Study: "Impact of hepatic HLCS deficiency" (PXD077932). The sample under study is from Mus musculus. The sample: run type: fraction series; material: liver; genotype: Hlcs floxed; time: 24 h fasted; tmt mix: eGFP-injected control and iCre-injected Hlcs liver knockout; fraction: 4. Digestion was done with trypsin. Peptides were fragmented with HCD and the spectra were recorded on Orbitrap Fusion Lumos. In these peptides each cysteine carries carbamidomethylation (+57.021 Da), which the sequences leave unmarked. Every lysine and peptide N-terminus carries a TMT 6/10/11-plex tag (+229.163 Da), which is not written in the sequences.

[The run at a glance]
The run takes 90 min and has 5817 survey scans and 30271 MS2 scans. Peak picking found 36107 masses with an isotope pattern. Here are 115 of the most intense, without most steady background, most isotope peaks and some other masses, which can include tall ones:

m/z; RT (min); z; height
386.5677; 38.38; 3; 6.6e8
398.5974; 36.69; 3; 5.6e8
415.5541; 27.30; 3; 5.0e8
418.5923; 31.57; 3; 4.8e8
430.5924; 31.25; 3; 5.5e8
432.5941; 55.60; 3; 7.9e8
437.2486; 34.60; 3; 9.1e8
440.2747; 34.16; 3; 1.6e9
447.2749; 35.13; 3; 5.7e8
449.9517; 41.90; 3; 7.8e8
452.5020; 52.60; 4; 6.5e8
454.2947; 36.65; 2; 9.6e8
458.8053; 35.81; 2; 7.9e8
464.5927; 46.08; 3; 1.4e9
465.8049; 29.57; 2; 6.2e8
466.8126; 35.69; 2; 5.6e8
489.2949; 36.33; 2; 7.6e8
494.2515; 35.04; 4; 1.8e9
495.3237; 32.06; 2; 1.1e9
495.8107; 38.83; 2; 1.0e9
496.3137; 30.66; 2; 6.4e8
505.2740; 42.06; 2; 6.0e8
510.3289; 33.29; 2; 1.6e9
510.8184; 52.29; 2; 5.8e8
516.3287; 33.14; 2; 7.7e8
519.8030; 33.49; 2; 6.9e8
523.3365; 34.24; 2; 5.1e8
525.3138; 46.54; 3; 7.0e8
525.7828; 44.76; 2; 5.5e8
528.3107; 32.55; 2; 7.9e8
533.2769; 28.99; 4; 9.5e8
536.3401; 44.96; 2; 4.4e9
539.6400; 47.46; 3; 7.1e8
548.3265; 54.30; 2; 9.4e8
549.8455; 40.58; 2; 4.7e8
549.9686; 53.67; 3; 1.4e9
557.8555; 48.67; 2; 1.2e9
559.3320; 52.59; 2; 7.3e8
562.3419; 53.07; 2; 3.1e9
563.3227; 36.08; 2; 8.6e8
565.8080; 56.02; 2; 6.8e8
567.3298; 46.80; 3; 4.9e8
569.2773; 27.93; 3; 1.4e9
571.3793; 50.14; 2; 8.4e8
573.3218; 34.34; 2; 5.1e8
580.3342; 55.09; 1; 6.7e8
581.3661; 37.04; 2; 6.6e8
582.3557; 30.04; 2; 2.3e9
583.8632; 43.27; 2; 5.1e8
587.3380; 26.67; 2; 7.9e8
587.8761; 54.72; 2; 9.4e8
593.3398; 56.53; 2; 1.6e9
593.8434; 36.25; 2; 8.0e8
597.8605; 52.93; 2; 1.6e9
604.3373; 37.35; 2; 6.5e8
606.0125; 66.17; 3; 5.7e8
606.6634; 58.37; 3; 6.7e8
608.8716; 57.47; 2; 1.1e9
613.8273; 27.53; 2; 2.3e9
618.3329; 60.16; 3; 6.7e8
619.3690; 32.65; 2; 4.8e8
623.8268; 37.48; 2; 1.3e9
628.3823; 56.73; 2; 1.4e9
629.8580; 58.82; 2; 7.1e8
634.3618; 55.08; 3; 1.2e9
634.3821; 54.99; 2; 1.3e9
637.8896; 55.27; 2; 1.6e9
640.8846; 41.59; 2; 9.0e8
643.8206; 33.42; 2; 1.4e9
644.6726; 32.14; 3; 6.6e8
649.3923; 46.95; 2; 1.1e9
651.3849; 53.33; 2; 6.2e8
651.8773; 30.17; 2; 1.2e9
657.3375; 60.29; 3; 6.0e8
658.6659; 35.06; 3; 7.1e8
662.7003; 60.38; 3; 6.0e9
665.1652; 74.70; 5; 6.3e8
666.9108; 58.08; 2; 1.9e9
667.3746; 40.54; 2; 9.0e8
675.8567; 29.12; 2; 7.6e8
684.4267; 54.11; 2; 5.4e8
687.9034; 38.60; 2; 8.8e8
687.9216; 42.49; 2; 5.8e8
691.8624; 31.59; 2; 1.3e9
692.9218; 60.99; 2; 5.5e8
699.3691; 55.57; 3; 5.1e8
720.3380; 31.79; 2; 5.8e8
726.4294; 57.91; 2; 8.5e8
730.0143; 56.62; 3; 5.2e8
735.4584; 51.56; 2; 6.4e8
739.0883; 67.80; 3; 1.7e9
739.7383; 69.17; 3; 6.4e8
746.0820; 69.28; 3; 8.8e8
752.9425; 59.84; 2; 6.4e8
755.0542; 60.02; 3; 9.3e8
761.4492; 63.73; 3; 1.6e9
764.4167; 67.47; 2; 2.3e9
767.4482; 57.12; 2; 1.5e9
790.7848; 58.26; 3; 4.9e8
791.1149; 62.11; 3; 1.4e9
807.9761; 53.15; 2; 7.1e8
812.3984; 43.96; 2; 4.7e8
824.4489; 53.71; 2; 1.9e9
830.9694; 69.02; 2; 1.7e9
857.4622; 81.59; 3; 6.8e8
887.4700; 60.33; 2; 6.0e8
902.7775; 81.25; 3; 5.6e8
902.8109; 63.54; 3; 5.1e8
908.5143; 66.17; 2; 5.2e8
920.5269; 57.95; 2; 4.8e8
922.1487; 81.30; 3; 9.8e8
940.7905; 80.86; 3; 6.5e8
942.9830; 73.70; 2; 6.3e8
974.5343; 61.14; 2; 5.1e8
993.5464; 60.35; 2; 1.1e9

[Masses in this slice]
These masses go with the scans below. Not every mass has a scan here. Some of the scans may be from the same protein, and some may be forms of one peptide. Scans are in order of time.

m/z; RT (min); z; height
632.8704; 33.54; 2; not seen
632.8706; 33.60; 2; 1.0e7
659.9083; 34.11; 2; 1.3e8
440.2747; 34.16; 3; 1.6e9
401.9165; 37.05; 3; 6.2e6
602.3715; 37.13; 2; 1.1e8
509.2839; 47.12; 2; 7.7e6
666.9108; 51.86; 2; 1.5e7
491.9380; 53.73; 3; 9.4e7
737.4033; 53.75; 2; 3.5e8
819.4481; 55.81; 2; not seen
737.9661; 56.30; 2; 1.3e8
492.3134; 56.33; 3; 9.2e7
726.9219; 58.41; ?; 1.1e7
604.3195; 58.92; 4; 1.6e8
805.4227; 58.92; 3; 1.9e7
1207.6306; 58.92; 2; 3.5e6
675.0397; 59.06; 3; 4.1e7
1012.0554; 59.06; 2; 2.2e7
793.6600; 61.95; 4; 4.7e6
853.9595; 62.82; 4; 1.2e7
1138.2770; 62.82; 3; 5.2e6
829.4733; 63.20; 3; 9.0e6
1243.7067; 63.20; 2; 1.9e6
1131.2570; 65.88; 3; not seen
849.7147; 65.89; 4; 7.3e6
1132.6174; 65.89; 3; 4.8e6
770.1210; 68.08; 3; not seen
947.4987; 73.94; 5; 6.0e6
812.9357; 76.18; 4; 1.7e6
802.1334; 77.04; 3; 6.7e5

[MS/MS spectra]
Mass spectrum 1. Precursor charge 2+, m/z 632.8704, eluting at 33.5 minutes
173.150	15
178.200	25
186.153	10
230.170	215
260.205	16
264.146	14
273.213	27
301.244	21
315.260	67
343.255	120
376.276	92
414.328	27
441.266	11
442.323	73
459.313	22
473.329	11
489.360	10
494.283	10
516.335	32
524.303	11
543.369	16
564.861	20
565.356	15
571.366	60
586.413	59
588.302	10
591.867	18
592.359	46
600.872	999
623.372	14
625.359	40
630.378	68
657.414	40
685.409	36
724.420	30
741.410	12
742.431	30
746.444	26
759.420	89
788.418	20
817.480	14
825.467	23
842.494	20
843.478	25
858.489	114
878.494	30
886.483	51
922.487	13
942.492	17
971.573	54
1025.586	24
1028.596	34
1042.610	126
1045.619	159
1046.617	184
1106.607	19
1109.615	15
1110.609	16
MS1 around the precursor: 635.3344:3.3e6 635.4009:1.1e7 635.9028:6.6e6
Ion assignments:
m/z 376.276: y1
m/z 922.487: y6
m/z 343.255: b1
m/z 442.323: b2
m/z 571.366: b3
m/z 685.409: b4
m/z 742.431: b5
m/z 459.313: y2-CH4SO
m/z 516.335: y3-CH4SO
m/z 630.378: y4-CH4SO
m/z 759.420: y5-CH4SO
m/z 858.489: y6-CH4SO
m/z 724.420: b5-H2O
m/z 825.467: b6-CH4SO
m/z 315.260: a1
m/z 414.328: a2
m/z 543.369: a3
m/z 657.414: a4
m/z 600.872: precursor-CH4SO²⁺
m/z 230.170: intact tag
Top hit: LVENGM(ox)K
Chance of being right: 0.99
Protein: Long-chain specific acyl-CoA dehydrogenase, mitochondrial (Acadl, P51174)

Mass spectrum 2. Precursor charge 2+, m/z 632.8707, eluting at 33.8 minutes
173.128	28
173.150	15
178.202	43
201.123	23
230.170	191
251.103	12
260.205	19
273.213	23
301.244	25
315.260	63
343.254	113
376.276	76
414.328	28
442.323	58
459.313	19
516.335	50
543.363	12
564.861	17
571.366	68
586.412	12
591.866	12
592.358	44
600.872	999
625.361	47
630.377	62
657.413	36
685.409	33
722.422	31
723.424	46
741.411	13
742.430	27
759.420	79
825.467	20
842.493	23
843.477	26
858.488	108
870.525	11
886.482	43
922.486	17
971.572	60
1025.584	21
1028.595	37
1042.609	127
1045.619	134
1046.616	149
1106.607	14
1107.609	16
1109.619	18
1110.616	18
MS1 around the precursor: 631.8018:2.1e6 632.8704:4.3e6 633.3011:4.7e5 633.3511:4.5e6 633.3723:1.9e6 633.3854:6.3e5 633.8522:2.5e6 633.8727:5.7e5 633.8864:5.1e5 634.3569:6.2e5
Same precursor as scan 1 and at about the same time. The peaks in common include that scan's b1, b2, b3, b4, b5, y1 and y6.
Ion assignments:
m/z 376.276: y1
m/z 922.486: y6
m/z 343.254: b1
m/z 442.323: b2
m/z 571.366: b3
m/z 685.409: b4
m/z 742.430: b5
m/z 459.313: y2-CH4SO
m/z 516.335: y3-CH4SO
m/z 630.377: y4-CH4SO
m/z 759.420: y5-CH4SO
m/z 858.488: y6-CH4SO
m/z 825.467: b6-CH4SO
m/z 315.260: a1
m/z 414.328: a2
m/z 657.413: a4
m/z 600.872: precursor-CH4SO²⁺
m/z 230.170: intact tag
Top hit: LVENGM(ox)K
Chance of being right: 0.99
Protein: Long-chain specific acyl-CoA dehydrogenase, mitochondrial (Acadl, P51174)

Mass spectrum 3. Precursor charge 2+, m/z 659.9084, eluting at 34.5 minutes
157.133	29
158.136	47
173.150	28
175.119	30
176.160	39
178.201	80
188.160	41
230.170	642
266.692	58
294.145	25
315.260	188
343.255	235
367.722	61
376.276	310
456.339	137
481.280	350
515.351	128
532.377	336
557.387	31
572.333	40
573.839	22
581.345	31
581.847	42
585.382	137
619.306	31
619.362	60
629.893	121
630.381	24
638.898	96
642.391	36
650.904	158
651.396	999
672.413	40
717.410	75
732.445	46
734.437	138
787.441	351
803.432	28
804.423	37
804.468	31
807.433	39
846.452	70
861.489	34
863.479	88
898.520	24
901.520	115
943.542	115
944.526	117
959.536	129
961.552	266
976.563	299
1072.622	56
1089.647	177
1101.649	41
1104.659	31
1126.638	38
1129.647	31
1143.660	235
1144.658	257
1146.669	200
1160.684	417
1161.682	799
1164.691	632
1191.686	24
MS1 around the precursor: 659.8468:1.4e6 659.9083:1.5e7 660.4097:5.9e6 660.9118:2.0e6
Ion assignments:
m/z 376.276: y1
m/z 532.377: y2
m/z 734.437: y4
m/z 367.722: y4²⁺
m/z 863.479: y5
m/z 976.563: y6
m/z 343.255: b1
m/z 456.339: b2
m/z 585.382: b3
m/z 672.413: b4
m/z 787.441: b5
m/z 943.542: b6
m/z 515.351: y2-NH3
m/z 630.381: y3-NH3
m/z 717.410: y4-NH3
m/z 846.452: y5-NH3
m/z 959.536: y6-NH3
m/z 315.260: a1
m/z 557.387: a3
m/z 650.904: precursor-H2O²⁺
m/z 651.396: precursor-NH3²⁺
m/z 230.170: intact tag
Top hit: ILESDRK
Chance of being right: 0.99
Protein: Carbamoyl-phosphate synthase [ammonia], mitochondrial (Cps1, Q8C196)

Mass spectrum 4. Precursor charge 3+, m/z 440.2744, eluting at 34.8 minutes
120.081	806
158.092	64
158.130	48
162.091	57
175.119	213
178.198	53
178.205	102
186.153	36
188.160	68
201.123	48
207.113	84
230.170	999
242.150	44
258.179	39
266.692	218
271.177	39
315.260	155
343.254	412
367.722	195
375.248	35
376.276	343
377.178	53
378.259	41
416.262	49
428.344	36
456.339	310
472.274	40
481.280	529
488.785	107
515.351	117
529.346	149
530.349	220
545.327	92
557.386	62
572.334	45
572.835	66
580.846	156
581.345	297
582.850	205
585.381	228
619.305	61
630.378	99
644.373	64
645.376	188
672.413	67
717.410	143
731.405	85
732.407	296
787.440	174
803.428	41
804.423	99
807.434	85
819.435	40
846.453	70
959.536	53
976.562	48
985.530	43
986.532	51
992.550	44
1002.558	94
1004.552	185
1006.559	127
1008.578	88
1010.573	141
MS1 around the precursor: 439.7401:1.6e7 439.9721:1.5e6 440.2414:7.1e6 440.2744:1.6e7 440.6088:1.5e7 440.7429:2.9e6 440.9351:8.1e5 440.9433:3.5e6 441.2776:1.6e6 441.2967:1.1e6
The same neutral mass as scan 3, in a different charge state and at about the same time. The peaks in common include scan 3's b1, b2, b3, b4, b5, y1, y4²⁺ and y6.
Ion assignments:
m/z 376.276: y1
m/z 266.692: y2²⁺
m/z 367.722: y4²⁺
m/z 976.562: y6
m/z 488.785: y6²⁺
m/z 343.254: b1
m/z 456.339: b2
m/z 585.381: b3
m/z 672.413: b4
m/z 787.440: b5
m/z 472.274: b6²⁺
m/z 515.351: y2-NH3
m/z 258.179: y2-NH3²⁺
m/z 630.378: y3-NH3
m/z 717.410: y4-NH3
m/z 846.453: y5-NH3
m/z 959.536: y6-NH3
m/z 315.260: a1
m/z 428.344: a2
m/z 557.386: a3
m/z 230.170: intact tag
Top hit: ILESDRK
Chance of being right: 0.99
Protein: Carbamoyl-phosphate synthase [ammonia], mitochondrial (Cps1, Q8C196)

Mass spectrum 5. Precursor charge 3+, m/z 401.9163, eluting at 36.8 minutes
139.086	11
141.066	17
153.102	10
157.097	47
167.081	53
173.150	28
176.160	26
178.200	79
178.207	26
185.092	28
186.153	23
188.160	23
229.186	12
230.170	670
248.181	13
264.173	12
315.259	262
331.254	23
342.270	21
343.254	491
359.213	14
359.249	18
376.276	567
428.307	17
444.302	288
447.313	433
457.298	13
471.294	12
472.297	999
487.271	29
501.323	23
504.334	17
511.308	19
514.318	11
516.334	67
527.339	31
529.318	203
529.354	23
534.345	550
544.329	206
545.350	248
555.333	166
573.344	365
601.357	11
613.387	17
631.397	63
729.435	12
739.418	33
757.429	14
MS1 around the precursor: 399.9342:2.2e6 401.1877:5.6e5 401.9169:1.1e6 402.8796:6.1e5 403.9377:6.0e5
Ion assignments:
m/z 376.276: y1
m/z 447.313: y2
m/z 534.345: y3
m/z 631.397: y4
m/z 343.254: b1
m/z 472.297: b2
m/z 573.344: b3
m/z 757.429: b5
m/z 359.249: y1-NH3
m/z 516.334: y3-H2O
m/z 613.387: y4-H2O
m/z 555.333: b3-H2O
m/z 739.418: b5-H2O
m/z 315.259: a1
m/z 444.302: a2
m/z 545.350: a3
m/z 729.435: a5
m/z 157.097: internal PS-CO
m/z 167.081: internal PS-H2O
m/z 185.092: internal PS
m/z 230.170: intact tag
Top hit: LETPSAK
Chance of being right: 0.99
Protein: Long-chain specific acyl-CoA dehydrogenase, mitochondrial (Acadl, P51174)

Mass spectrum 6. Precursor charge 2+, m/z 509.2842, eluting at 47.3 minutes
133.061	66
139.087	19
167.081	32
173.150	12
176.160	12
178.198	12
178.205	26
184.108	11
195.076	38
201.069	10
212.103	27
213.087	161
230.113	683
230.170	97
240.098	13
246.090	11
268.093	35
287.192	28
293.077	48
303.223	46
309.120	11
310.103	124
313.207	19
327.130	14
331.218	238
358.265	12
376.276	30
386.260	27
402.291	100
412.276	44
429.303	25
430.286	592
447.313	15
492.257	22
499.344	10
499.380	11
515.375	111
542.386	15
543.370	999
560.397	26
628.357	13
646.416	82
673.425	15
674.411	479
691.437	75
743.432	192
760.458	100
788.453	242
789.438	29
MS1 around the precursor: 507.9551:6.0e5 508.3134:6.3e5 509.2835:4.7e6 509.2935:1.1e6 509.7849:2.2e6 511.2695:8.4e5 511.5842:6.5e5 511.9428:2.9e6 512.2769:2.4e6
Ion assignments:
m/z 133.061: y1
m/z 230.113: y2
m/z 331.218: b1
m/z 430.286: b2
m/z 543.370: b3
m/z 674.411: b4
m/z 788.453: b5
m/z 212.103: y2-H2O
m/z 213.087: y2-NH3
m/z 327.130: y3-NH3
m/z 412.276: b2-H2O
m/z 303.223: a1
m/z 402.291: a2
m/z 515.375: a3
m/z 646.416: a4
m/z 760.458: a5
m/z 246.090: internal MN
m/z 230.170: intact tag
Top hit: TVLMNPN
Chance of being right: 0.99
Protein: Carbamoyl-phosphate synthase [ammonia], mitochondrial (Cps1, Q8C196)

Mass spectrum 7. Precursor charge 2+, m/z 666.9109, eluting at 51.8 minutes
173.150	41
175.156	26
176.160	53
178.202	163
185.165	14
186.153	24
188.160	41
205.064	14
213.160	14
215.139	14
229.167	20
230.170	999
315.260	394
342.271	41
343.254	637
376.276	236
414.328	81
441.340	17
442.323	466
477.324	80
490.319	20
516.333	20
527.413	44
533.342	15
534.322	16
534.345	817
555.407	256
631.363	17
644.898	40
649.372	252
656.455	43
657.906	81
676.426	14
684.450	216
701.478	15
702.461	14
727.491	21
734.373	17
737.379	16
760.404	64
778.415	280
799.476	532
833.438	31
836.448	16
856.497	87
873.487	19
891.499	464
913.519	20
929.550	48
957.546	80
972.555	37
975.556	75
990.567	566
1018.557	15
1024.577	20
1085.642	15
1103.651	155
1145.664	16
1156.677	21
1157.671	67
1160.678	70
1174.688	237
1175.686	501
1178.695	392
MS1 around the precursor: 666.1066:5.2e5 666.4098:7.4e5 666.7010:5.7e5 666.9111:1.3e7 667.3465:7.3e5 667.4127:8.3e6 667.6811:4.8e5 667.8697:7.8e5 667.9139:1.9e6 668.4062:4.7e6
Ion assignments:
m/z 376.276: y1
m/z 477.324: y2
m/z 534.345: y3
m/z 649.372: y4
m/z 778.415: y5
m/z 891.499: y6
m/z 990.567: y7
m/z 343.254: b1
m/z 442.323: b2
m/z 555.407: b3
m/z 684.450: b4
m/z 799.476: b5
m/z 856.497: b6
m/z 957.546: b7
m/z 516.333: y3-H2O
m/z 631.363: y4-H2O
m/z 760.404: y5-H2O
m/z 873.487: y6-H2O
m/z 972.555: y7-H2O
m/z 315.260: a1
m/z 414.328: a2
m/z 527.413: a3
m/z 656.455: a4
m/z 929.550: a7
m/z 657.906: precursor-H2O²⁺
m/z 185.165: internal VL-CO
m/z 213.160: internal VL
m/z 230.170: intact tag
Top hit: IVLEDGTK
Chance of being right: 0.99
Protein: Carbamoyl-phosphate synthase [ammonia], mitochondrial (Cps1, Q8C196)

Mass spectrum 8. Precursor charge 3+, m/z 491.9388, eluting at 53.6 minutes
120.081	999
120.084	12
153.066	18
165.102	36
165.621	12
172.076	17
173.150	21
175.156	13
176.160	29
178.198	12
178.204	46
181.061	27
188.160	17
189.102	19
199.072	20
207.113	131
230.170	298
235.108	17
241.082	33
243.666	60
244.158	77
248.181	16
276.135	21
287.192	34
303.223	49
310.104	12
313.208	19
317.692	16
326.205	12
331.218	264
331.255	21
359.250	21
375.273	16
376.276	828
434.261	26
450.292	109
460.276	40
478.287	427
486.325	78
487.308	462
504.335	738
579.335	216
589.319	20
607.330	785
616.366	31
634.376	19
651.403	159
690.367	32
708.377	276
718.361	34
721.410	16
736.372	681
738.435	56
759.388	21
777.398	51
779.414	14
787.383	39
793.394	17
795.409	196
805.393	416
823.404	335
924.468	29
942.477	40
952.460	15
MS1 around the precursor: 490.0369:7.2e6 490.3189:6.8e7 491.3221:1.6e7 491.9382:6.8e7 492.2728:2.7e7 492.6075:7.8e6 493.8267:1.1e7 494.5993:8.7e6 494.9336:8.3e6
Ion assignments:
m/z 376.276: y1
m/z 504.335: y2
m/z 651.403: y3
m/z 326.205: y3²⁺
m/z 738.435: y4
m/z 331.218: b1
m/z 478.287: b2
m/z 607.330: b3
m/z 736.372: b4
m/z 823.404: b5
m/z 359.250: y1-NH3
m/z 486.325: y2-H2O
m/z 487.308: y2-NH3
m/z 244.158: y2-NH3²⁺
m/z 634.376: y3-NH3
m/z 317.692: y3-NH3²⁺
m/z 721.410: y4-NH3
m/z 460.276: b2-H2O
m/z 589.319: b3-H2O
m/z 718.361: b4-H2O
m/z 805.393: b5-H2O
m/z 952.460: b6-H2O
m/z 303.223: a1
m/z 450.292: a2
m/z 579.335: a3
m/z 708.377: a4
m/z 795.409: a5
m/z 207.113: internal SF-CO
m/z 235.108: internal SF
m/z 276.135: internal FQ
m/z 120.081: F immonium
m/z 230.170: intact tag
Top hit: TFEESFQK
Chance of being right: 0.99
Protein: Carbamoyl-phosphate synthase [ammonia], mitochondrial (Cps1, Q8C196)

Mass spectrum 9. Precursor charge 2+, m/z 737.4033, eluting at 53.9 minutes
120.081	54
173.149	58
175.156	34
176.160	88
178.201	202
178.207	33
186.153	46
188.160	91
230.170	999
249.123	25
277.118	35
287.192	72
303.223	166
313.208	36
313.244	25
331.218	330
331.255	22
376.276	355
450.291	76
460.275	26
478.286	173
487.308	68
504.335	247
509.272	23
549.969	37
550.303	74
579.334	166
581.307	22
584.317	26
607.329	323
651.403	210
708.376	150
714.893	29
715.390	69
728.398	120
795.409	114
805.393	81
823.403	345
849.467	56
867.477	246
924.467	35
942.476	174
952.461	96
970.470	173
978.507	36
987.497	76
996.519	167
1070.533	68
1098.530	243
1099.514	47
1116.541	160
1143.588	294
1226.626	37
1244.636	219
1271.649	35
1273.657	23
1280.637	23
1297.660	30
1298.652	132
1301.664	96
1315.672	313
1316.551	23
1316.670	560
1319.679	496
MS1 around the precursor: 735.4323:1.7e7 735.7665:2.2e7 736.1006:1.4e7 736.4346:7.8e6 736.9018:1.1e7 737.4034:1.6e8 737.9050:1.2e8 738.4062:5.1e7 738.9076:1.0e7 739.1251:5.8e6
Same neutral mass as scan 8, at another charge and at about the same time. Recurring here: scan 8's b1, b2, b3, b5, y1, y2 and y3.
Ion assignments:
m/z 376.276: y1
m/z 504.335: y2
m/z 651.403: y3
m/z 867.477: y5
m/z 996.519: y6
m/z 1143.588: y7
m/z 331.218: b1
m/z 478.286: b2
m/z 607.329: b3
m/z 823.403: b5
m/z 970.470: b6
m/z 1098.530: b7
m/z 487.308: y2-NH3
m/z 849.467: y5-H2O
m/z 978.507: y6-H2O
m/z 460.275: b2-H2O
m/z 805.393: b5-H2O
m/z 952.461: b6-H2O
m/z 303.223: a1
m/z 450.291: a2
m/z 579.334: a3
m/z 795.409: a5
m/z 942.476: a6
m/z 1070.533: a7
m/z 728.398: precursor-H2O²⁺
m/z 249.123: internal FE-CO
m/z 277.118: internal FE
m/z 120.081: F immonium
m/z 230.170: intact tag
Top hit: TFEESFQK
Chance of being right: 0.99
Protein: Carbamoyl-phosphate synthase [ammonia], mitochondrial (Cps1, Q8C196)

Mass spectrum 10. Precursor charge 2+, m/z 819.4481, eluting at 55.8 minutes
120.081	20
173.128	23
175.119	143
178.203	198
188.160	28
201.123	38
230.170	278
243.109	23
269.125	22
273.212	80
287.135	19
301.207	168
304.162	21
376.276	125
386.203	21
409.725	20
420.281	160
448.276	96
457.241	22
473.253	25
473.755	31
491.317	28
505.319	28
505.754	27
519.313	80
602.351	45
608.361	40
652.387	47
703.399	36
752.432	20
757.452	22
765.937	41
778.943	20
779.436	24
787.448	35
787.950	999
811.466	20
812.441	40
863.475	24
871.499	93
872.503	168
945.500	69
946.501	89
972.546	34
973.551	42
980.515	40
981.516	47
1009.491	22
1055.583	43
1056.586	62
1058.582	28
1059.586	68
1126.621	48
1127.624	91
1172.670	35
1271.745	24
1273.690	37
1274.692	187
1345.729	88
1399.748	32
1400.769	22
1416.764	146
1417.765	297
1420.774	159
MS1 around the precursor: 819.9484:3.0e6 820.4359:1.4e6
Ion assignments:
m/z 175.119: y1
m/z 304.162: y2
m/z 757.452: y6
m/z 871.499: y7
m/z 972.546: y8
m/z 301.207: b1
m/z 448.276: b2
m/z 519.313: b3
m/z 1009.491: b7
m/z 287.135: y2-NH3
m/z 386.203: y3-NH3
m/z 1055.583: y9-CH4SO
m/z 1126.621: y10-CH4SO
m/z 1273.690: y11-CH4SO
m/z 602.351: b4-CH4SO
m/z 703.399: b5-CH4SO
m/z 945.500: b7-CH4SO
m/z 1058.582: b8-CH4SO
m/z 273.212: a1
m/z 420.281: a2
m/z 491.317: a3
m/z 787.448: precursor-CH4SO²⁺
m/z 120.081: F immonium
m/z 230.170: intact tag
m/z 973.551: y8 13C
Top hit: AFAM(ox)TNQILVER
Chance of being right: 0.99
Protein: Carbamoyl-phosphate synthase [ammonia], mitochondrial (Cps1, Q8C196)

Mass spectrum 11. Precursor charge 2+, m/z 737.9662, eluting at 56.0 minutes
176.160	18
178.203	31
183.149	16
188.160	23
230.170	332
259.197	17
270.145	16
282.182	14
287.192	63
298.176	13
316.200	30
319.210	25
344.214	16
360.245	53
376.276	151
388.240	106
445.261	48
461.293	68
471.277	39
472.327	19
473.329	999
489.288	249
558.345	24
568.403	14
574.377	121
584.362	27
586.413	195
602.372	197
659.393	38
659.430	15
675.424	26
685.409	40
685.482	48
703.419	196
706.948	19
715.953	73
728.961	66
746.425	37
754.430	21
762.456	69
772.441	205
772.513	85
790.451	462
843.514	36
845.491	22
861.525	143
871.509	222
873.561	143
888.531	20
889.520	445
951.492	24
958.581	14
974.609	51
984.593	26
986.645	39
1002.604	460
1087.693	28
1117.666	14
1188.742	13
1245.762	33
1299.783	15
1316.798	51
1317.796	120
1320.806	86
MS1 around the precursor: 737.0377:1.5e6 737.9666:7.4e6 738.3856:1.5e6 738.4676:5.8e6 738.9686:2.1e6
Ion assignments:
m/z 376.276: y1
m/z 473.329: y2
m/z 586.413: y3
m/z 685.482: y4
m/z 772.513: y5
m/z 873.561: y6
m/z 986.645: y7
m/z 1087.693: y8
m/z 1188.742: y9
m/z 287.192: b1
m/z 388.240: b2
m/z 489.288: b3
m/z 602.372: b4
m/z 703.419: b5
m/z 790.451: b6
m/z 889.520: b7
m/z 1002.604: b8
m/z 568.403: y3-H2O
m/z 471.277: b3-H2O
m/z 584.362: b4-H2O
m/z 685.409: b5-H2O
m/z 772.441: b6-H2O
m/z 871.509: b7-H2O
m/z 984.593: b8-H2O
m/z 259.197: a1
m/z 360.245: a2
m/z 461.293: a3
m/z 574.377: a4
m/z 675.424: a5
m/z 762.456: a6
m/z 861.525: a7
m/z 974.609: a8
m/z 728.961: precursor-H2O²⁺
m/z 230.170: intact tag
Top hit: GTTITSVLPK
Chance of being right: 0.99
Protein: Carbamoyl-phosphate synthase [ammonia], mitochondrial (Cps1, Q8C196)

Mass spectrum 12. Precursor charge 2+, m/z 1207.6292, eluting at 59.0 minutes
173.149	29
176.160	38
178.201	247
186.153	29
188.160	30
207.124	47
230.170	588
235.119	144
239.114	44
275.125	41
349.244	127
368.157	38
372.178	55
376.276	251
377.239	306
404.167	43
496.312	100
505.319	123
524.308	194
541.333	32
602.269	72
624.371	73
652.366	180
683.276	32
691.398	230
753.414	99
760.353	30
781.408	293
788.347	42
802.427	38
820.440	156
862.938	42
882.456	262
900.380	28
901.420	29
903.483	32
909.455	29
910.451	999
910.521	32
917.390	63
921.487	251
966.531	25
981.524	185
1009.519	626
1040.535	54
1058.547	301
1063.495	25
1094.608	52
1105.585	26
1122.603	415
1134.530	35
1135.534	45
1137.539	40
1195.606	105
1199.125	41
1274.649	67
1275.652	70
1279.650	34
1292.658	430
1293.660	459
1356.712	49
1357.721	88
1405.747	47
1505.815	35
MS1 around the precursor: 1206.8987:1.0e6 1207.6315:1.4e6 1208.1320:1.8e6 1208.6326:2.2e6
Ion assignments:
m/z 376.276: y1
m/z 505.319: y2
m/z 691.398: y3
m/z 820.440: y4
m/z 921.487: y5
m/z 1058.547: y6
m/z 1195.606: y7
m/z 1292.658: y8
m/z 1405.747: y9
m/z 377.239: b1
m/z 524.308: b2
m/z 652.366: b3
m/z 781.408: b4
m/z 910.451: b5
m/z 1009.519: b6
m/z 1122.603: b7
m/z 1356.712: b9
m/z 802.427: y4-H2O
m/z 903.483: y5-H2O
m/z 1040.535: y6-H2O
m/z 1274.649: y8-H2O
m/z 1105.585: b7-NH3
m/z 349.244: a1
m/z 496.312: a2
m/z 624.371: a3
m/z 753.414: a4
m/z 882.456: a5
m/z 981.524: a6
m/z 1094.608: a7
m/z 1199.125: precursor-NH3²⁺
m/z 207.124: internal PH-CO
m/z 235.119: internal PH
m/z 239.114: internal HT
m/z 275.125: internal HH
m/z 368.157: internal HTE
m/z 372.178: internal PHH
m/z 602.269: internal PHHTE
m/z 788.347: internal PHHTEW
m/z 230.170: intact tag
m/z 1275.652: y8-H2O 13C
m/z 1293.660: y8 13C
Top hit: FFQEEVIPHHTEWEK
Chance of being right: 0.99
Protein: Long-chain specific acyl-CoA dehydrogenase, mitochondrial (Acadl, P51174)

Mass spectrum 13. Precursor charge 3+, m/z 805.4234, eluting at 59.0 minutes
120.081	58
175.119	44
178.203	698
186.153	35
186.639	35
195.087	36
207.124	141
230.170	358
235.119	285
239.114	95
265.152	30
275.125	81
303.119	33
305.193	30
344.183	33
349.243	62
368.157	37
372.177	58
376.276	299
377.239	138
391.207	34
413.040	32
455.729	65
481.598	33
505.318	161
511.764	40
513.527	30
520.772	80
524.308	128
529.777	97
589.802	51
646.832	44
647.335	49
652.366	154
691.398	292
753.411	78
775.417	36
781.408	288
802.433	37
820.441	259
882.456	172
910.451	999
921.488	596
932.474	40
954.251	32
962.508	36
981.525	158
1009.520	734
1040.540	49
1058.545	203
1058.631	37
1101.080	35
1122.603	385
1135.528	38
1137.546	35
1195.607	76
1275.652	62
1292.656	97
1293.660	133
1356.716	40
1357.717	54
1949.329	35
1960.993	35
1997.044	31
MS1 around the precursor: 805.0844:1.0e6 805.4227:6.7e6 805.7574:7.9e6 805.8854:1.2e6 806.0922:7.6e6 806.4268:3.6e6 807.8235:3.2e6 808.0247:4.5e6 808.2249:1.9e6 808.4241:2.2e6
Same neutral mass as scan 12, at another charge and at about the same time. Shared peaks include that scan's y1, y2, y3, y4, y5, y6, y7 and y8.
Ion assignments:
m/z 376.276: y1
m/z 505.318: y2
m/z 691.398: y3
m/z 820.441: y4
m/z 921.488: y5
m/z 1058.545: y6
m/z 529.777: y6²⁺
m/z 1195.607: y7
m/z 1292.656: y8
m/z 646.832: y8²⁺
m/z 377.239: b1
m/z 524.308: b2
m/z 652.366: b3
m/z 781.408: b4
m/z 910.451: b5
m/z 1009.520: b6
m/z 1122.603: b7
m/z 1356.716: b9
m/z 802.433: y4-H2O
m/z 1040.540: y6-H2O
m/z 520.772: y6-H2O²⁺
m/z 349.243: a1
m/z 753.411: a4
m/z 882.456: a5
m/z 981.525: a6
m/z 207.124: internal PH-CO
m/z 235.119: internal PH
m/z 239.114: internal HT
m/z 275.125: internal HH
m/z 368.157: internal HTE
m/z 372.177: internal PHH
m/z 120.081: F immonium
m/z 230.170: intact tag
m/z 647.335: y8²⁺ 13C
m/z 1293.660: y8 13C
m/z 1357.717: b9 13C
Top hit: FFQEEVIPHHTEWEK
Chance of being right: 0.99
Protein: Long-chain specific acyl-CoA dehydrogenase, mitochondrial (Acadl, P51174)

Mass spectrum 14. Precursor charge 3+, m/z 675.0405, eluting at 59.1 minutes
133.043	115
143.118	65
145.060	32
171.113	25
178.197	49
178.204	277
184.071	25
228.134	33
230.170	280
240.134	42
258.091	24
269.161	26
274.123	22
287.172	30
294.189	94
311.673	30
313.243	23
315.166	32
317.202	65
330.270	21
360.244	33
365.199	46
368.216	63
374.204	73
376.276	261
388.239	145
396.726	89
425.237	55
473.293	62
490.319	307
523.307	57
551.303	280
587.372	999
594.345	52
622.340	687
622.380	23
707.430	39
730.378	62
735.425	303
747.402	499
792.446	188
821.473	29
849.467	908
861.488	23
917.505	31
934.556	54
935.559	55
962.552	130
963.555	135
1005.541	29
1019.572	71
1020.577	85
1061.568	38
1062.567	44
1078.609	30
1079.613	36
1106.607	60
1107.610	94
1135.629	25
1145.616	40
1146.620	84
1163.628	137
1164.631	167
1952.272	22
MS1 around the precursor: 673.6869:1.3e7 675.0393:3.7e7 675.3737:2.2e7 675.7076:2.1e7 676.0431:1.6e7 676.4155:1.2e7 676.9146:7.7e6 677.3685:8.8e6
Ion assignments:
m/z 376.276: y1
m/z 490.319: y2
m/z 587.372: y3
m/z 294.189: y3²⁺
m/z 747.402: y4
m/z 374.204: y4²⁺
m/z 917.505: y6
m/z 1061.568: y8
m/z 317.202: b1
m/z 388.239: b2
m/z 551.303: b3
m/z 622.340: b4
m/z 735.425: b5
m/z 792.446: b6
m/z 849.467: b7
m/z 962.552: b8
m/z 1019.572: b9
m/z 1106.607: b10
m/z 1163.628: b11
m/z 473.293: y2-NH3
m/z 730.378: y4-NH3
m/z 1145.616: b11-H2O
m/z 360.244: a2
m/z 523.307: a3
m/z 594.345: a4
m/z 707.430: a5
m/z 821.473: a7
m/z 934.556: a8
m/z 1078.609: a10
m/z 1135.629: a11
m/z 143.118: internal LG-CO
m/z 145.060: internal GS
m/z 171.113: internal LG
m/z 228.134: internal LGG
m/z 258.091: internal CP
m/z 274.123: internal IC
m/z 315.166: internal GLGS
m/z 133.043: C(cam) immonium
m/z 230.170: intact tag
m/z 935.559: a8 13C
m/z 963.555: b8 13C
m/z 1020.577: b9 13C
m/z 1062.567: y8 13C
m/z 1079.613: a10 13C
m/z 1164.631: b11 13C
Top hit: SAYALGGLGSGICPNK
Chance of being right: 0.99
Protein: Carbamoyl-phosphate synthase [ammonia], mitochondrial (Cps1, Q8C196)

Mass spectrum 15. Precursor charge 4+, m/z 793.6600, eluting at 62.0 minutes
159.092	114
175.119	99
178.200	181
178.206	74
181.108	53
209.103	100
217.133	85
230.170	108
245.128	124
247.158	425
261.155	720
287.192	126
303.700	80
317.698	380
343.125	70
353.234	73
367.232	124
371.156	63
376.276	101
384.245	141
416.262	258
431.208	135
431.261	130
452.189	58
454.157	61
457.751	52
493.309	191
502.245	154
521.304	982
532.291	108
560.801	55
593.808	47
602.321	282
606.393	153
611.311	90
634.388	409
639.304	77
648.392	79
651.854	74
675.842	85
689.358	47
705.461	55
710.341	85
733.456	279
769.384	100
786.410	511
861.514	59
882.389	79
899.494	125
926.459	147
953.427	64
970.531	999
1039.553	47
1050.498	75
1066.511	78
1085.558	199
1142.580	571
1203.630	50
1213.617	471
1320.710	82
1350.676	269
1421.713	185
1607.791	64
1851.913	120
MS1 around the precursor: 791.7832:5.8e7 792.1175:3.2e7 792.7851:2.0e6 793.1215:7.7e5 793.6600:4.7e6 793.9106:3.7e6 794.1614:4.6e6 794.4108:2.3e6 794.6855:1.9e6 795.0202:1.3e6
Ion assignments:
m/z 175.119: y1
m/z 416.262: y3
m/z 602.321: y5
m/z 689.358: y6
m/z 786.410: y7
m/z 899.494: y8
m/z 970.531: y9
m/z 1085.558: y10
m/z 1142.580: y11
m/z 1213.617: y12
m/z 1350.676: y13
m/z 675.842: y13²⁺
m/z 1421.713: y14
m/z 1607.791: y15
m/z 1851.913: y17
m/z 926.459: y17²⁺
m/z 287.192: b1
m/z 384.245: b2
m/z 521.304: b3
m/z 261.155: b3²⁺
m/z 634.388: b4
m/z 317.698: b4²⁺
m/z 733.456: b5
m/z 367.232: b5²⁺
m/z 861.514: b6
m/z 431.261: b6²⁺
m/z 532.291: b8²⁺
m/z 560.801: b9²⁺
m/z 1320.710: b11
m/z 769.384: y7-NH3
m/z 1203.630: b10-H2O
m/z 651.854: b11-H2O²⁺
m/z 493.309: a3
m/z 606.393: a4
m/z 705.461: a5
m/z 181.108: internal AH-CO
m/z 209.103: internal AH
m/z 217.133: internal PF-CO
m/z 245.128: internal PF
m/z 371.156: internal PSAD
m/z 431.208: internal PFW
m/z 502.245: internal PFWA
m/z 639.304: internal PFWAH
m/z 710.341: internal PFWAHA
m/z 159.092: W immonium
m/z 230.170: intact tag
Top hit: GPHLVQSDGTVPFWAHAGN(deam)AIPSADQIR
Chance of being right: 0.99
Protein: Protein ERGIC-53 (Lman1, Q9D0F3)

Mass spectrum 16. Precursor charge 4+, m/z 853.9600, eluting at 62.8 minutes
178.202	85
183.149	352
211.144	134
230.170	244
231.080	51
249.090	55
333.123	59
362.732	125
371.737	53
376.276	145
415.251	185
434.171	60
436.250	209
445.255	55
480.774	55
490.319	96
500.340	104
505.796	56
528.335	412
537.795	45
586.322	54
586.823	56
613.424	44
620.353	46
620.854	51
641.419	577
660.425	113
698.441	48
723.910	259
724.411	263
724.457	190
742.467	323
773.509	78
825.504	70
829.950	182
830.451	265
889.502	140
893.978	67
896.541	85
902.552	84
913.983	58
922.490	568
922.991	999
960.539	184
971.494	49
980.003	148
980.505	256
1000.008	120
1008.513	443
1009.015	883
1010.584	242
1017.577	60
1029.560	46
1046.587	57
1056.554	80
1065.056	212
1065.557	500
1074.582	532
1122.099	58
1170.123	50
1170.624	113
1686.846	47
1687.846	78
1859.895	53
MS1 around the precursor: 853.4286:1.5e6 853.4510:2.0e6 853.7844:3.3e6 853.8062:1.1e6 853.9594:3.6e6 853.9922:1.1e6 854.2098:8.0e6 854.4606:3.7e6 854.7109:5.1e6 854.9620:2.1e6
Ion assignments:
m/z 376.276: y1
m/z 490.319: y2
m/z 660.425: y4
m/z 773.509: y5
m/z 902.552: y6
m/z 1017.577: y7
m/z 723.910: y11²⁺
m/z 829.950: y13²⁺
m/z 893.978: y15²⁺
m/z 922.490: y16²⁺
m/z 980.003: y17²⁺
m/z 1008.513: y18²⁺
m/z 1065.056: y19²⁺
m/z 1170.123: y21²⁺
m/z 415.251: b2
m/z 528.335: b3
m/z 641.419: b4
m/z 742.467: b5
m/z 889.502: b6
m/z 960.539: b7
m/z 1074.582: b8
m/z 913.983: y16-NH3²⁺
m/z 971.494: y17-NH3²⁺
m/z 1000.008: y18-NH3²⁺
m/z 724.457: b5-H2O
m/z 825.504: b6-CH4SO
m/z 896.541: b7-CH4SO
m/z 1010.584: b8-CH4SO
m/z 500.340: a3
m/z 613.424: a4
m/z 1046.587: a8
m/z 183.149: internal PI-CO
m/z 211.144: internal PI
m/z 231.080: internal TM(ox)-H2O
m/z 249.090: internal TM(ox)
m/z 333.123: internal M(ox)AN
m/z 434.171: internal TM(ox)AN
m/z 230.170: intact tag
m/z 724.411: y11²⁺ 13C
m/z 830.451: y13²⁺ 13C
m/z 922.991: y16²⁺ 13C
m/z 980.505: y17²⁺ 13C
m/z 1009.015: y18²⁺ 13C
m/z 1065.557: y19²⁺ 13C
m/z 1170.624: y21²⁺ 13C
Top hit: GQILTM(ox)ANPIIGN(deam)GGAPDTTARDELGLNK
Chance of being right: 0.98
Protein: Carbamoyl-phosphate synthase [ammonia], mitochondrial (Cps1, Q8C196)

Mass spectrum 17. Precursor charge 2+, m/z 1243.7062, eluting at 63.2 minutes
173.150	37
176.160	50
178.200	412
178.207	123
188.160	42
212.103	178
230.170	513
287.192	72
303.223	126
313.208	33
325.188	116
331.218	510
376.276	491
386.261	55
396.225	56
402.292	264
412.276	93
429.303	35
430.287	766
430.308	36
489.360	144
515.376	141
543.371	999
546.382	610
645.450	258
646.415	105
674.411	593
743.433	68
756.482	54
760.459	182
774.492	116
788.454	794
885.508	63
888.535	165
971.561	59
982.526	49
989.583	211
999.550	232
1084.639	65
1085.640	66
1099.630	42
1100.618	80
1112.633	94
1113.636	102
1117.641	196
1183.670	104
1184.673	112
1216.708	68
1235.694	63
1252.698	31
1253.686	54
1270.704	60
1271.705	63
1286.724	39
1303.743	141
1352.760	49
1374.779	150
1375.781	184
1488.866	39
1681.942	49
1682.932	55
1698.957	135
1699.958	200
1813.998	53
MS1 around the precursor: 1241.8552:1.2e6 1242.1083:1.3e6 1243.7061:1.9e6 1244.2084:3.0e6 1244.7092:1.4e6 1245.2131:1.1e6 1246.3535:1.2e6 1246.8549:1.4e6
Compared with scan 6, this peptide measures about 1468.84 Da heavier. Shared peaks include that scan's b1, b2, b3, b4 and b5. Shifted by that mass: that scan's y2 to 1698.957 (y14 here).
Ion assignments:
m/z 376.276: y1
m/z 489.360: y2
m/z 546.382: y3
m/z 645.450: y4
m/z 774.492: y5
m/z 888.535: y6
m/z 989.583: y7
m/z 1117.641: y8
m/z 1216.708: y9
m/z 1303.743: y10
m/z 1374.779: y11
m/z 1698.957: y14
m/z 331.218: b1
m/z 430.287: b2
m/z 543.371: b3
m/z 674.411: b4
m/z 788.454: b5
m/z 885.508: b6
m/z 999.550: b7
m/z 1112.633: b8
m/z 1183.670: b9
m/z 1270.704: b10
m/z 756.482: y5-H2O
m/z 1099.630: y8-H2O
m/z 1100.618: y8-NH3
m/z 1286.724: y10-NH3
m/z 1681.942: y14-NH3
m/z 412.276: b2-H2O
m/z 982.526: b7-NH3
m/z 1252.698: b10-H2O
m/z 1253.686: b10-NH3
m/z 303.223: a1
m/z 402.292: a2
m/z 515.376: a3
m/z 646.415: a4
m/z 760.459: a5
m/z 971.561: a7
m/z 1084.639: a8
m/z 212.103: internal NP
m/z 325.188: internal PNI
m/z 396.225: internal PNIA
m/z 230.170: intact tag
m/z 1085.640: a8 13C
m/z 1113.636: b8 13C
m/z 1184.673: b9 13C
m/z 1271.705: b10 13C
m/z 1375.781: y11 13C
m/z 1682.932: y14-NH3 13C
m/z 1699.958: y14 13C
Top hit: TVLMNPNIASVQTNEVGLK
Chance of being right: 0.99
Protein: Carbamoyl-phosphate synthase [ammonia], mitochondrial (Cps1, Q8C196)

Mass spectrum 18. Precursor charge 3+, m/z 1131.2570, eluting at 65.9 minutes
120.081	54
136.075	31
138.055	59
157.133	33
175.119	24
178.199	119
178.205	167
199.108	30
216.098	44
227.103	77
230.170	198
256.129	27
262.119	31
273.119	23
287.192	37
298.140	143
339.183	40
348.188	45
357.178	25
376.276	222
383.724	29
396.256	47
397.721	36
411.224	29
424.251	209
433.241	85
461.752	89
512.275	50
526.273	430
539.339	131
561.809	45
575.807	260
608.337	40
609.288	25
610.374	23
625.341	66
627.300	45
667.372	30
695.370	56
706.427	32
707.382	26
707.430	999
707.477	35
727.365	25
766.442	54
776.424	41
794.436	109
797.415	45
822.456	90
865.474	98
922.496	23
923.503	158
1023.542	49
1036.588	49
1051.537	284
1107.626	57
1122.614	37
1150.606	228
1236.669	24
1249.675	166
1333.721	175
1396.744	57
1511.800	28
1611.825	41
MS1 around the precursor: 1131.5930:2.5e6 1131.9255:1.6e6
Ion assignments:
m/z 376.276: y1
m/z 539.339: y2
m/z 610.374: y3
m/z 707.430: y4
m/z 822.456: y5
m/z 923.503: y6
m/z 1036.588: y7
m/z 1107.626: y8
m/z 1236.669: y9
m/z 1333.721: y10
m/z 287.192: b1
m/z 424.251: b2
m/z 608.337: b4
m/z 695.370: b5
m/z 348.188: b5²⁺
m/z 794.436: b6
m/z 397.721: b6²⁺
m/z 865.474: b7
m/z 433.241: b7²⁺
m/z 922.496: b8
m/z 461.752: b8²⁺
m/z 1051.537: b9
m/z 526.273: b9²⁺
m/z 1150.606: b10
m/z 575.807: b10²⁺
m/z 1249.675: b11
m/z 625.341: b11²⁺
m/z 1396.744: b12
m/z 1611.825: b14
m/z 339.183: b5-H2O²⁺
m/z 776.424: b6-H2O
m/z 797.415: b14-H2O²⁺
m/z 396.256: a2
m/z 667.372: a5
m/z 766.442: a6
m/z 1023.542: a9
m/z 1122.614: a10
m/z 199.108: internal PE-CO
m/z 216.098: internal NT
m/z 227.103: internal PE
m/z 262.119: internal FN
m/z 273.119: internal NTG
m/z 298.140: internal PEA
m/z 357.178: internal VAGE
m/z 411.224: internal PEAL
m/z 512.275: internal PEALT
m/z 627.300: internal PEALTD
m/z 120.081: F immonium
m/z 136.075: Y immonium
m/z 230.170: intact tag
Top hit: GHPSSVAGEVVFNTGLGGYPEALTDPAYK
Chance of being right: 0.99
Protein: Carbamoyl-phosphate synthase [ammonia], mitochondrial (Cps1, Q8C196)

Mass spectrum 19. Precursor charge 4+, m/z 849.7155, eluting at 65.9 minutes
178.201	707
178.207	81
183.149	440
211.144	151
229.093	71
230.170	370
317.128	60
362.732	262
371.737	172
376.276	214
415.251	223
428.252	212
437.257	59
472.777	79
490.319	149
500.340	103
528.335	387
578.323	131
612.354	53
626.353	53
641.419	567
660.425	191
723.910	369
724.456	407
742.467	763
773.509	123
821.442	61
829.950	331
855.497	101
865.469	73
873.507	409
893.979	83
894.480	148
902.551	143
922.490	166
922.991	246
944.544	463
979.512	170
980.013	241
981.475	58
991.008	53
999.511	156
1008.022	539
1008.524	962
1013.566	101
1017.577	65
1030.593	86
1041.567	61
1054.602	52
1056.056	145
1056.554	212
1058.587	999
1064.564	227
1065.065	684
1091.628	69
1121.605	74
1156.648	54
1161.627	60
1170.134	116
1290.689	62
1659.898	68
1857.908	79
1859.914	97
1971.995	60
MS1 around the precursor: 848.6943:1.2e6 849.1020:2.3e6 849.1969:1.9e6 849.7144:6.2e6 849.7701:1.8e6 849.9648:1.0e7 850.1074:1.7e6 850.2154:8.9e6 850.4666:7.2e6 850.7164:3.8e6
Compared with scan 16, the neutral mass is about 16.98 Da lighter. Shared peaks include scan 16's y4, y5, y6, y7, y11²⁺, y13²⁺, y15²⁺ and y16²⁺.
Ion assignments:
m/z 376.276: y1
m/z 490.319: y2
m/z 660.425: y4
m/z 773.509: y5
m/z 902.551: y6
m/z 1017.577: y7
m/z 723.910: y11²⁺
m/z 829.950: y13²⁺
m/z 865.469: y14²⁺
m/z 893.979: y15²⁺
m/z 922.490: y16²⁺
m/z 979.512: y17²⁺
m/z 1008.022: y18²⁺
m/z 1064.564: y19²⁺
m/z 415.251: b2
m/z 528.335: b3
m/z 641.419: b4
m/z 742.467: b5
m/z 873.507: b6
m/z 944.544: b7
m/z 1058.587: b8
m/z 1156.648: y8-NH3
m/z 821.442: y13-NH3²⁺
m/z 999.511: y18-NH3²⁺
m/z 1056.056: y19-NH3²⁺
m/z 724.456: b5-H2O
m/z 855.497: b6-H2O
m/z 1041.567: b8-NH3
m/z 500.340: a3
m/z 1030.593: a8
m/z 183.149: internal PI-CO
m/z 211.144: internal PI
m/z 229.093: internal GNG
m/z 317.128: internal MAN
m/z 230.170: intact tag
m/z 894.480: y15²⁺ 13C
m/z 922.991: y16²⁺ 13C
m/z 980.013: y17²⁺ 13C
m/z 1008.524: y18²⁺ 13C
m/z 1056.554: y19-NH3²⁺ 13C
Top hit: GQILTMANPIIGNGGAPDTTARDELGLNK
Chance of being right: 0.99
Protein: Carbamoyl-phosphate synthase [ammonia], mitochondrial (Cps1, Q8C196)

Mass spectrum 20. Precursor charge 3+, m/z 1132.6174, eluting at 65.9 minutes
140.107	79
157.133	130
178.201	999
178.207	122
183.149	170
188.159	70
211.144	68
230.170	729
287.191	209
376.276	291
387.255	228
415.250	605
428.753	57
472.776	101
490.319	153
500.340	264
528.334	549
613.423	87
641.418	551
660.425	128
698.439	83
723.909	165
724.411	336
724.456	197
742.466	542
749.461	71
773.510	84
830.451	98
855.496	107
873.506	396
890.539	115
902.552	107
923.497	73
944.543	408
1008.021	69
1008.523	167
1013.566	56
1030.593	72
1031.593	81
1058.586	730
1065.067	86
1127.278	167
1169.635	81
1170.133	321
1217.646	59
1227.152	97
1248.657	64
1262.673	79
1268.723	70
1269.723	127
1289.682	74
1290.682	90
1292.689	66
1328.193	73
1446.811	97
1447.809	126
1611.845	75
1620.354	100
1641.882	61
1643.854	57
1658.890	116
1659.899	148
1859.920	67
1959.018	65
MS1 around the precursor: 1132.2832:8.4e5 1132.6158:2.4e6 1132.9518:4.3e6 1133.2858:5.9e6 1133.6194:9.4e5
The same neutral mass as scan 19, at another charge and at about the same time. Recurring here: scan 19's b8, y1, y2, y4, y5, y6, y11²⁺ and y18²⁺.
Ion assignments:
m/z 376.276: y1
m/z 490.319: y2
m/z 660.425: y4
m/z 773.510: y5
m/z 387.255: y5²⁺
m/z 902.552: y6
m/z 1446.811: y11
m/z 723.909: y11²⁺
m/z 1658.890: y13
m/z 1008.021: y18²⁺
m/z 1169.635: y21²⁺
m/z 287.191: b1
m/z 415.250: b2
m/z 528.334: b3
m/z 641.418: b4
m/z 742.466: b5
m/z 873.506: b6
m/z 944.543: b7
m/z 1058.586: b8
m/z 1268.723: b10
m/z 1217.646: y22-H2O²⁺
m/z 724.456: b5-H2O
m/z 855.496: b6-H2O
m/z 500.340: a3
m/z 613.423: a4
m/z 1030.593: a8
m/z 183.149: internal PI-CO
m/z 211.144: internal PI
m/z 230.170: intact tag
m/z 1031.593: a8 13C
m/z 1447.809: y11 13C
m/z 1659.899: y13 13C
Top hit: GQILTMANPIIGNGGAPDTTARDELGLNK
Chance of being right: 0.99
Protein: Carbamoyl-phosphate synthase [ammonia], mitochondrial (Cps1, Q8C196)

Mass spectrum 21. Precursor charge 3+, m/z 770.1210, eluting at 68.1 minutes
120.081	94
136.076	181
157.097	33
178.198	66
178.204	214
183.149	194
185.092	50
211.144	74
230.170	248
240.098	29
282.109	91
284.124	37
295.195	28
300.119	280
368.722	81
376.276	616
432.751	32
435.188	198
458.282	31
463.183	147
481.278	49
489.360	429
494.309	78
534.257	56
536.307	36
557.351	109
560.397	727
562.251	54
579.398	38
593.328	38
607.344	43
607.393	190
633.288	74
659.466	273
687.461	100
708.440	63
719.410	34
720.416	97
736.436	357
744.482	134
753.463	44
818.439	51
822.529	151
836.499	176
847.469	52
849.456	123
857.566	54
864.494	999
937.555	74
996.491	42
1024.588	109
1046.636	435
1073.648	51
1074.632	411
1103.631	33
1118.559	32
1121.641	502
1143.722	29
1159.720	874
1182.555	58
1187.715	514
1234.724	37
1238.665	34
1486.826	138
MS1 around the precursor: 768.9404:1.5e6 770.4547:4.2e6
Ion assignments: none
Top hit: unidentified

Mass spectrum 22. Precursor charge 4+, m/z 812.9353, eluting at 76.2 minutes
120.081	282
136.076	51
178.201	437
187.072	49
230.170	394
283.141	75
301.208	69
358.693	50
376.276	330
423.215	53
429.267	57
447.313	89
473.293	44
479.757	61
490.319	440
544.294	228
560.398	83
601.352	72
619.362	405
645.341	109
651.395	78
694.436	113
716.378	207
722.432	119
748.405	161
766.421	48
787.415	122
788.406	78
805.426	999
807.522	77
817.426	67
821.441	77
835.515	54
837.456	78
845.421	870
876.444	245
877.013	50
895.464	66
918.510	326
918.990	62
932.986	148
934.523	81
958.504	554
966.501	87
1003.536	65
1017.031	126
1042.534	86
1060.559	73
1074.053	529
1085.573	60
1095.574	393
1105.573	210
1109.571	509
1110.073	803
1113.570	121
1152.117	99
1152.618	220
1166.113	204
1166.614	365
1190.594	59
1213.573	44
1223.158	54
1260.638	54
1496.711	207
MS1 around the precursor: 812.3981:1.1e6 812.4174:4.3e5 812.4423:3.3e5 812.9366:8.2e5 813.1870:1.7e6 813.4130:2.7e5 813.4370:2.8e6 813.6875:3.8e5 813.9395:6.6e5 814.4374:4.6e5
Ion assignments:
m/z 376.276: y1
m/z 490.319: y2
m/z 619.362: y3
m/z 748.405: y4
m/z 805.426: y5
m/z 918.510: y6
m/z 877.013: y14²⁺
m/z 934.523: y15²⁺
m/z 301.208: b1
m/z 429.267: b2
m/z 544.294: b3
m/z 645.341: b4
m/z 716.378: b5
m/z 845.421: b6
m/z 958.504: b7
m/z 1105.573: b8
m/z 1496.711: b11
m/z 876.444: b13²⁺
m/z 932.986: b14²⁺
m/z 1017.031: b16²⁺
m/z 1074.053: b17²⁺
m/z 1109.571: b18²⁺
m/z 1166.113: b19²⁺
m/z 473.293: y2-NH3
m/z 601.352: y3-H2O
m/z 787.415: y5-H2O
m/z 788.406: y5-NH3
m/z 817.426: a6
m/z 187.072: internal GE
m/z 283.141: internal PAN
m/z 120.081: F immonium
m/z 230.170: intact tag
m/z 1110.073: b18²⁺ 13C
m/z 1166.614: b19²⁺ 13C
Top hit: AQDTAELFFEDVRLPANALLGEENK
Chance of being right: 0.99
Protein: Long-chain specific acyl-CoA dehydrogenase, mitochondrial (Acadl, P51174)

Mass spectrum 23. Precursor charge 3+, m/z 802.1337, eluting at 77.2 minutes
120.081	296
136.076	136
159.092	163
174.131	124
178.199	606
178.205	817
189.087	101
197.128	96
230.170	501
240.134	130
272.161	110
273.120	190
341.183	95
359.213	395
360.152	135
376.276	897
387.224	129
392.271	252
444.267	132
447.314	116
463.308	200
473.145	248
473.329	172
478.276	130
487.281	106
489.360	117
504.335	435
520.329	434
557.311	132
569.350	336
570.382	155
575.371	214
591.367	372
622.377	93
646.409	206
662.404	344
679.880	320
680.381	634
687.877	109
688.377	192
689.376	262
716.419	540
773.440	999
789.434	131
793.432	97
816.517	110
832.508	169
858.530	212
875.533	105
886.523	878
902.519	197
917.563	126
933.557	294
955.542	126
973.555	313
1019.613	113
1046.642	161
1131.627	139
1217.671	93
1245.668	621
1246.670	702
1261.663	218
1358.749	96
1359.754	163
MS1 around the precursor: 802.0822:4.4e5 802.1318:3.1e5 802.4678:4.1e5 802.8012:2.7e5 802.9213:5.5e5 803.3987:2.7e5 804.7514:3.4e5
Ion assignments: none
Top hit: unidentified

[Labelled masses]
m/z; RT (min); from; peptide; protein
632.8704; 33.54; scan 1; LVENGM(ox)K; Acadl
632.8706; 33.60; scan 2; LVENGM(ox)K; Acadl
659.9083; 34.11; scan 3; ILESDRK; Cps1
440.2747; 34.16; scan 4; ILESDRK; Cps1
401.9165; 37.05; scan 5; LETPSAK; Acadl
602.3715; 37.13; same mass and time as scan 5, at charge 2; LETPSAK; Acadl
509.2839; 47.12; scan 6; TVLMNPN; Cps1
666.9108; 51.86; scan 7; IVLEDGTK; Cps1
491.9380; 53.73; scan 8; TFEESFQK; Cps1
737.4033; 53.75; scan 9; TFEESFQK; Cps1
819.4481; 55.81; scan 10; AFAM(ox)TNQILVER; Cps1
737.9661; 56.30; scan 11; GTTITSVLPK; Cps1
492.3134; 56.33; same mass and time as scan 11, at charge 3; GTTITSVLPK; Cps1
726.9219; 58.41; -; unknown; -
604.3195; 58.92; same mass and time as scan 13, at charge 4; FFQEEVIPHHTEWEK; Acadl
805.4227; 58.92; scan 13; FFQEEVIPHHTEWEK; Acadl
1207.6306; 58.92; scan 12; FFQEEVIPHHTEWEK; Acadl
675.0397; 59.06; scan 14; SAYALGGLGSGICPNK; Cps1
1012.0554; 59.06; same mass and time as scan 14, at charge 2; SAYALGGLGSGICPNK; Cps1
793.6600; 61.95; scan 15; GPHLVQSDGTVPFWAHAGN(deam)AIPSADQIR; Lman1
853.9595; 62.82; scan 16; GQILTM(ox)ANPIIGN(deam)GGAPDTTARDELGLNK; Cps1
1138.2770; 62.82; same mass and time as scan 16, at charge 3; GQILTM(ox)ANPIIGN(deam)GGAPDTTARDELGLNK; Cps1
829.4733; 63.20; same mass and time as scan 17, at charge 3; TVLMNPNIASVQTNEVGLK; Cps1
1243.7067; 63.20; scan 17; TVLMNPNIASVQTNEVGLK; Cps1
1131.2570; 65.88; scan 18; GHPSSVAGEVVFNTGLGGYPEALTDPAYK; Cps1
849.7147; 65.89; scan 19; GQILTMANPIIGNGGAPDTTARDELGLNK; Cps1
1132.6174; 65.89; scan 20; GQILTMANPIIGNGGAPDTTARDELGLNK; Cps1
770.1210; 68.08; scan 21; unknown; -
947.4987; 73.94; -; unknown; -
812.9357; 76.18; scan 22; AQDTAELFFEDVRLPANALLGEENK; Acadl
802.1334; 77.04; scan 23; unknown; -

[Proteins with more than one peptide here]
- Scans 1, 2, 5, 12, 13 and 22: 4 peptides of Long-chain specific acyl-CoA dehydrogenase, mitochondrial (Acadl, P51174). These scans cover residues 36-42, 67-81, 234-240 and 255-279 of its 430 residues.
- Scans 3, 4, 6, 7, 8, 9, 10, 11, 14, 16, 17, 18, 19 and 20: 10 peptides of Carbamoyl-phosphate synthase [ammonia], mitochondrial (Cps1, Q8C196). These scans cover residues 48-55, 62-119, 281-287, 403-412, 459-477, 588-603, 613-624 and 804-811 of its 1500 residues.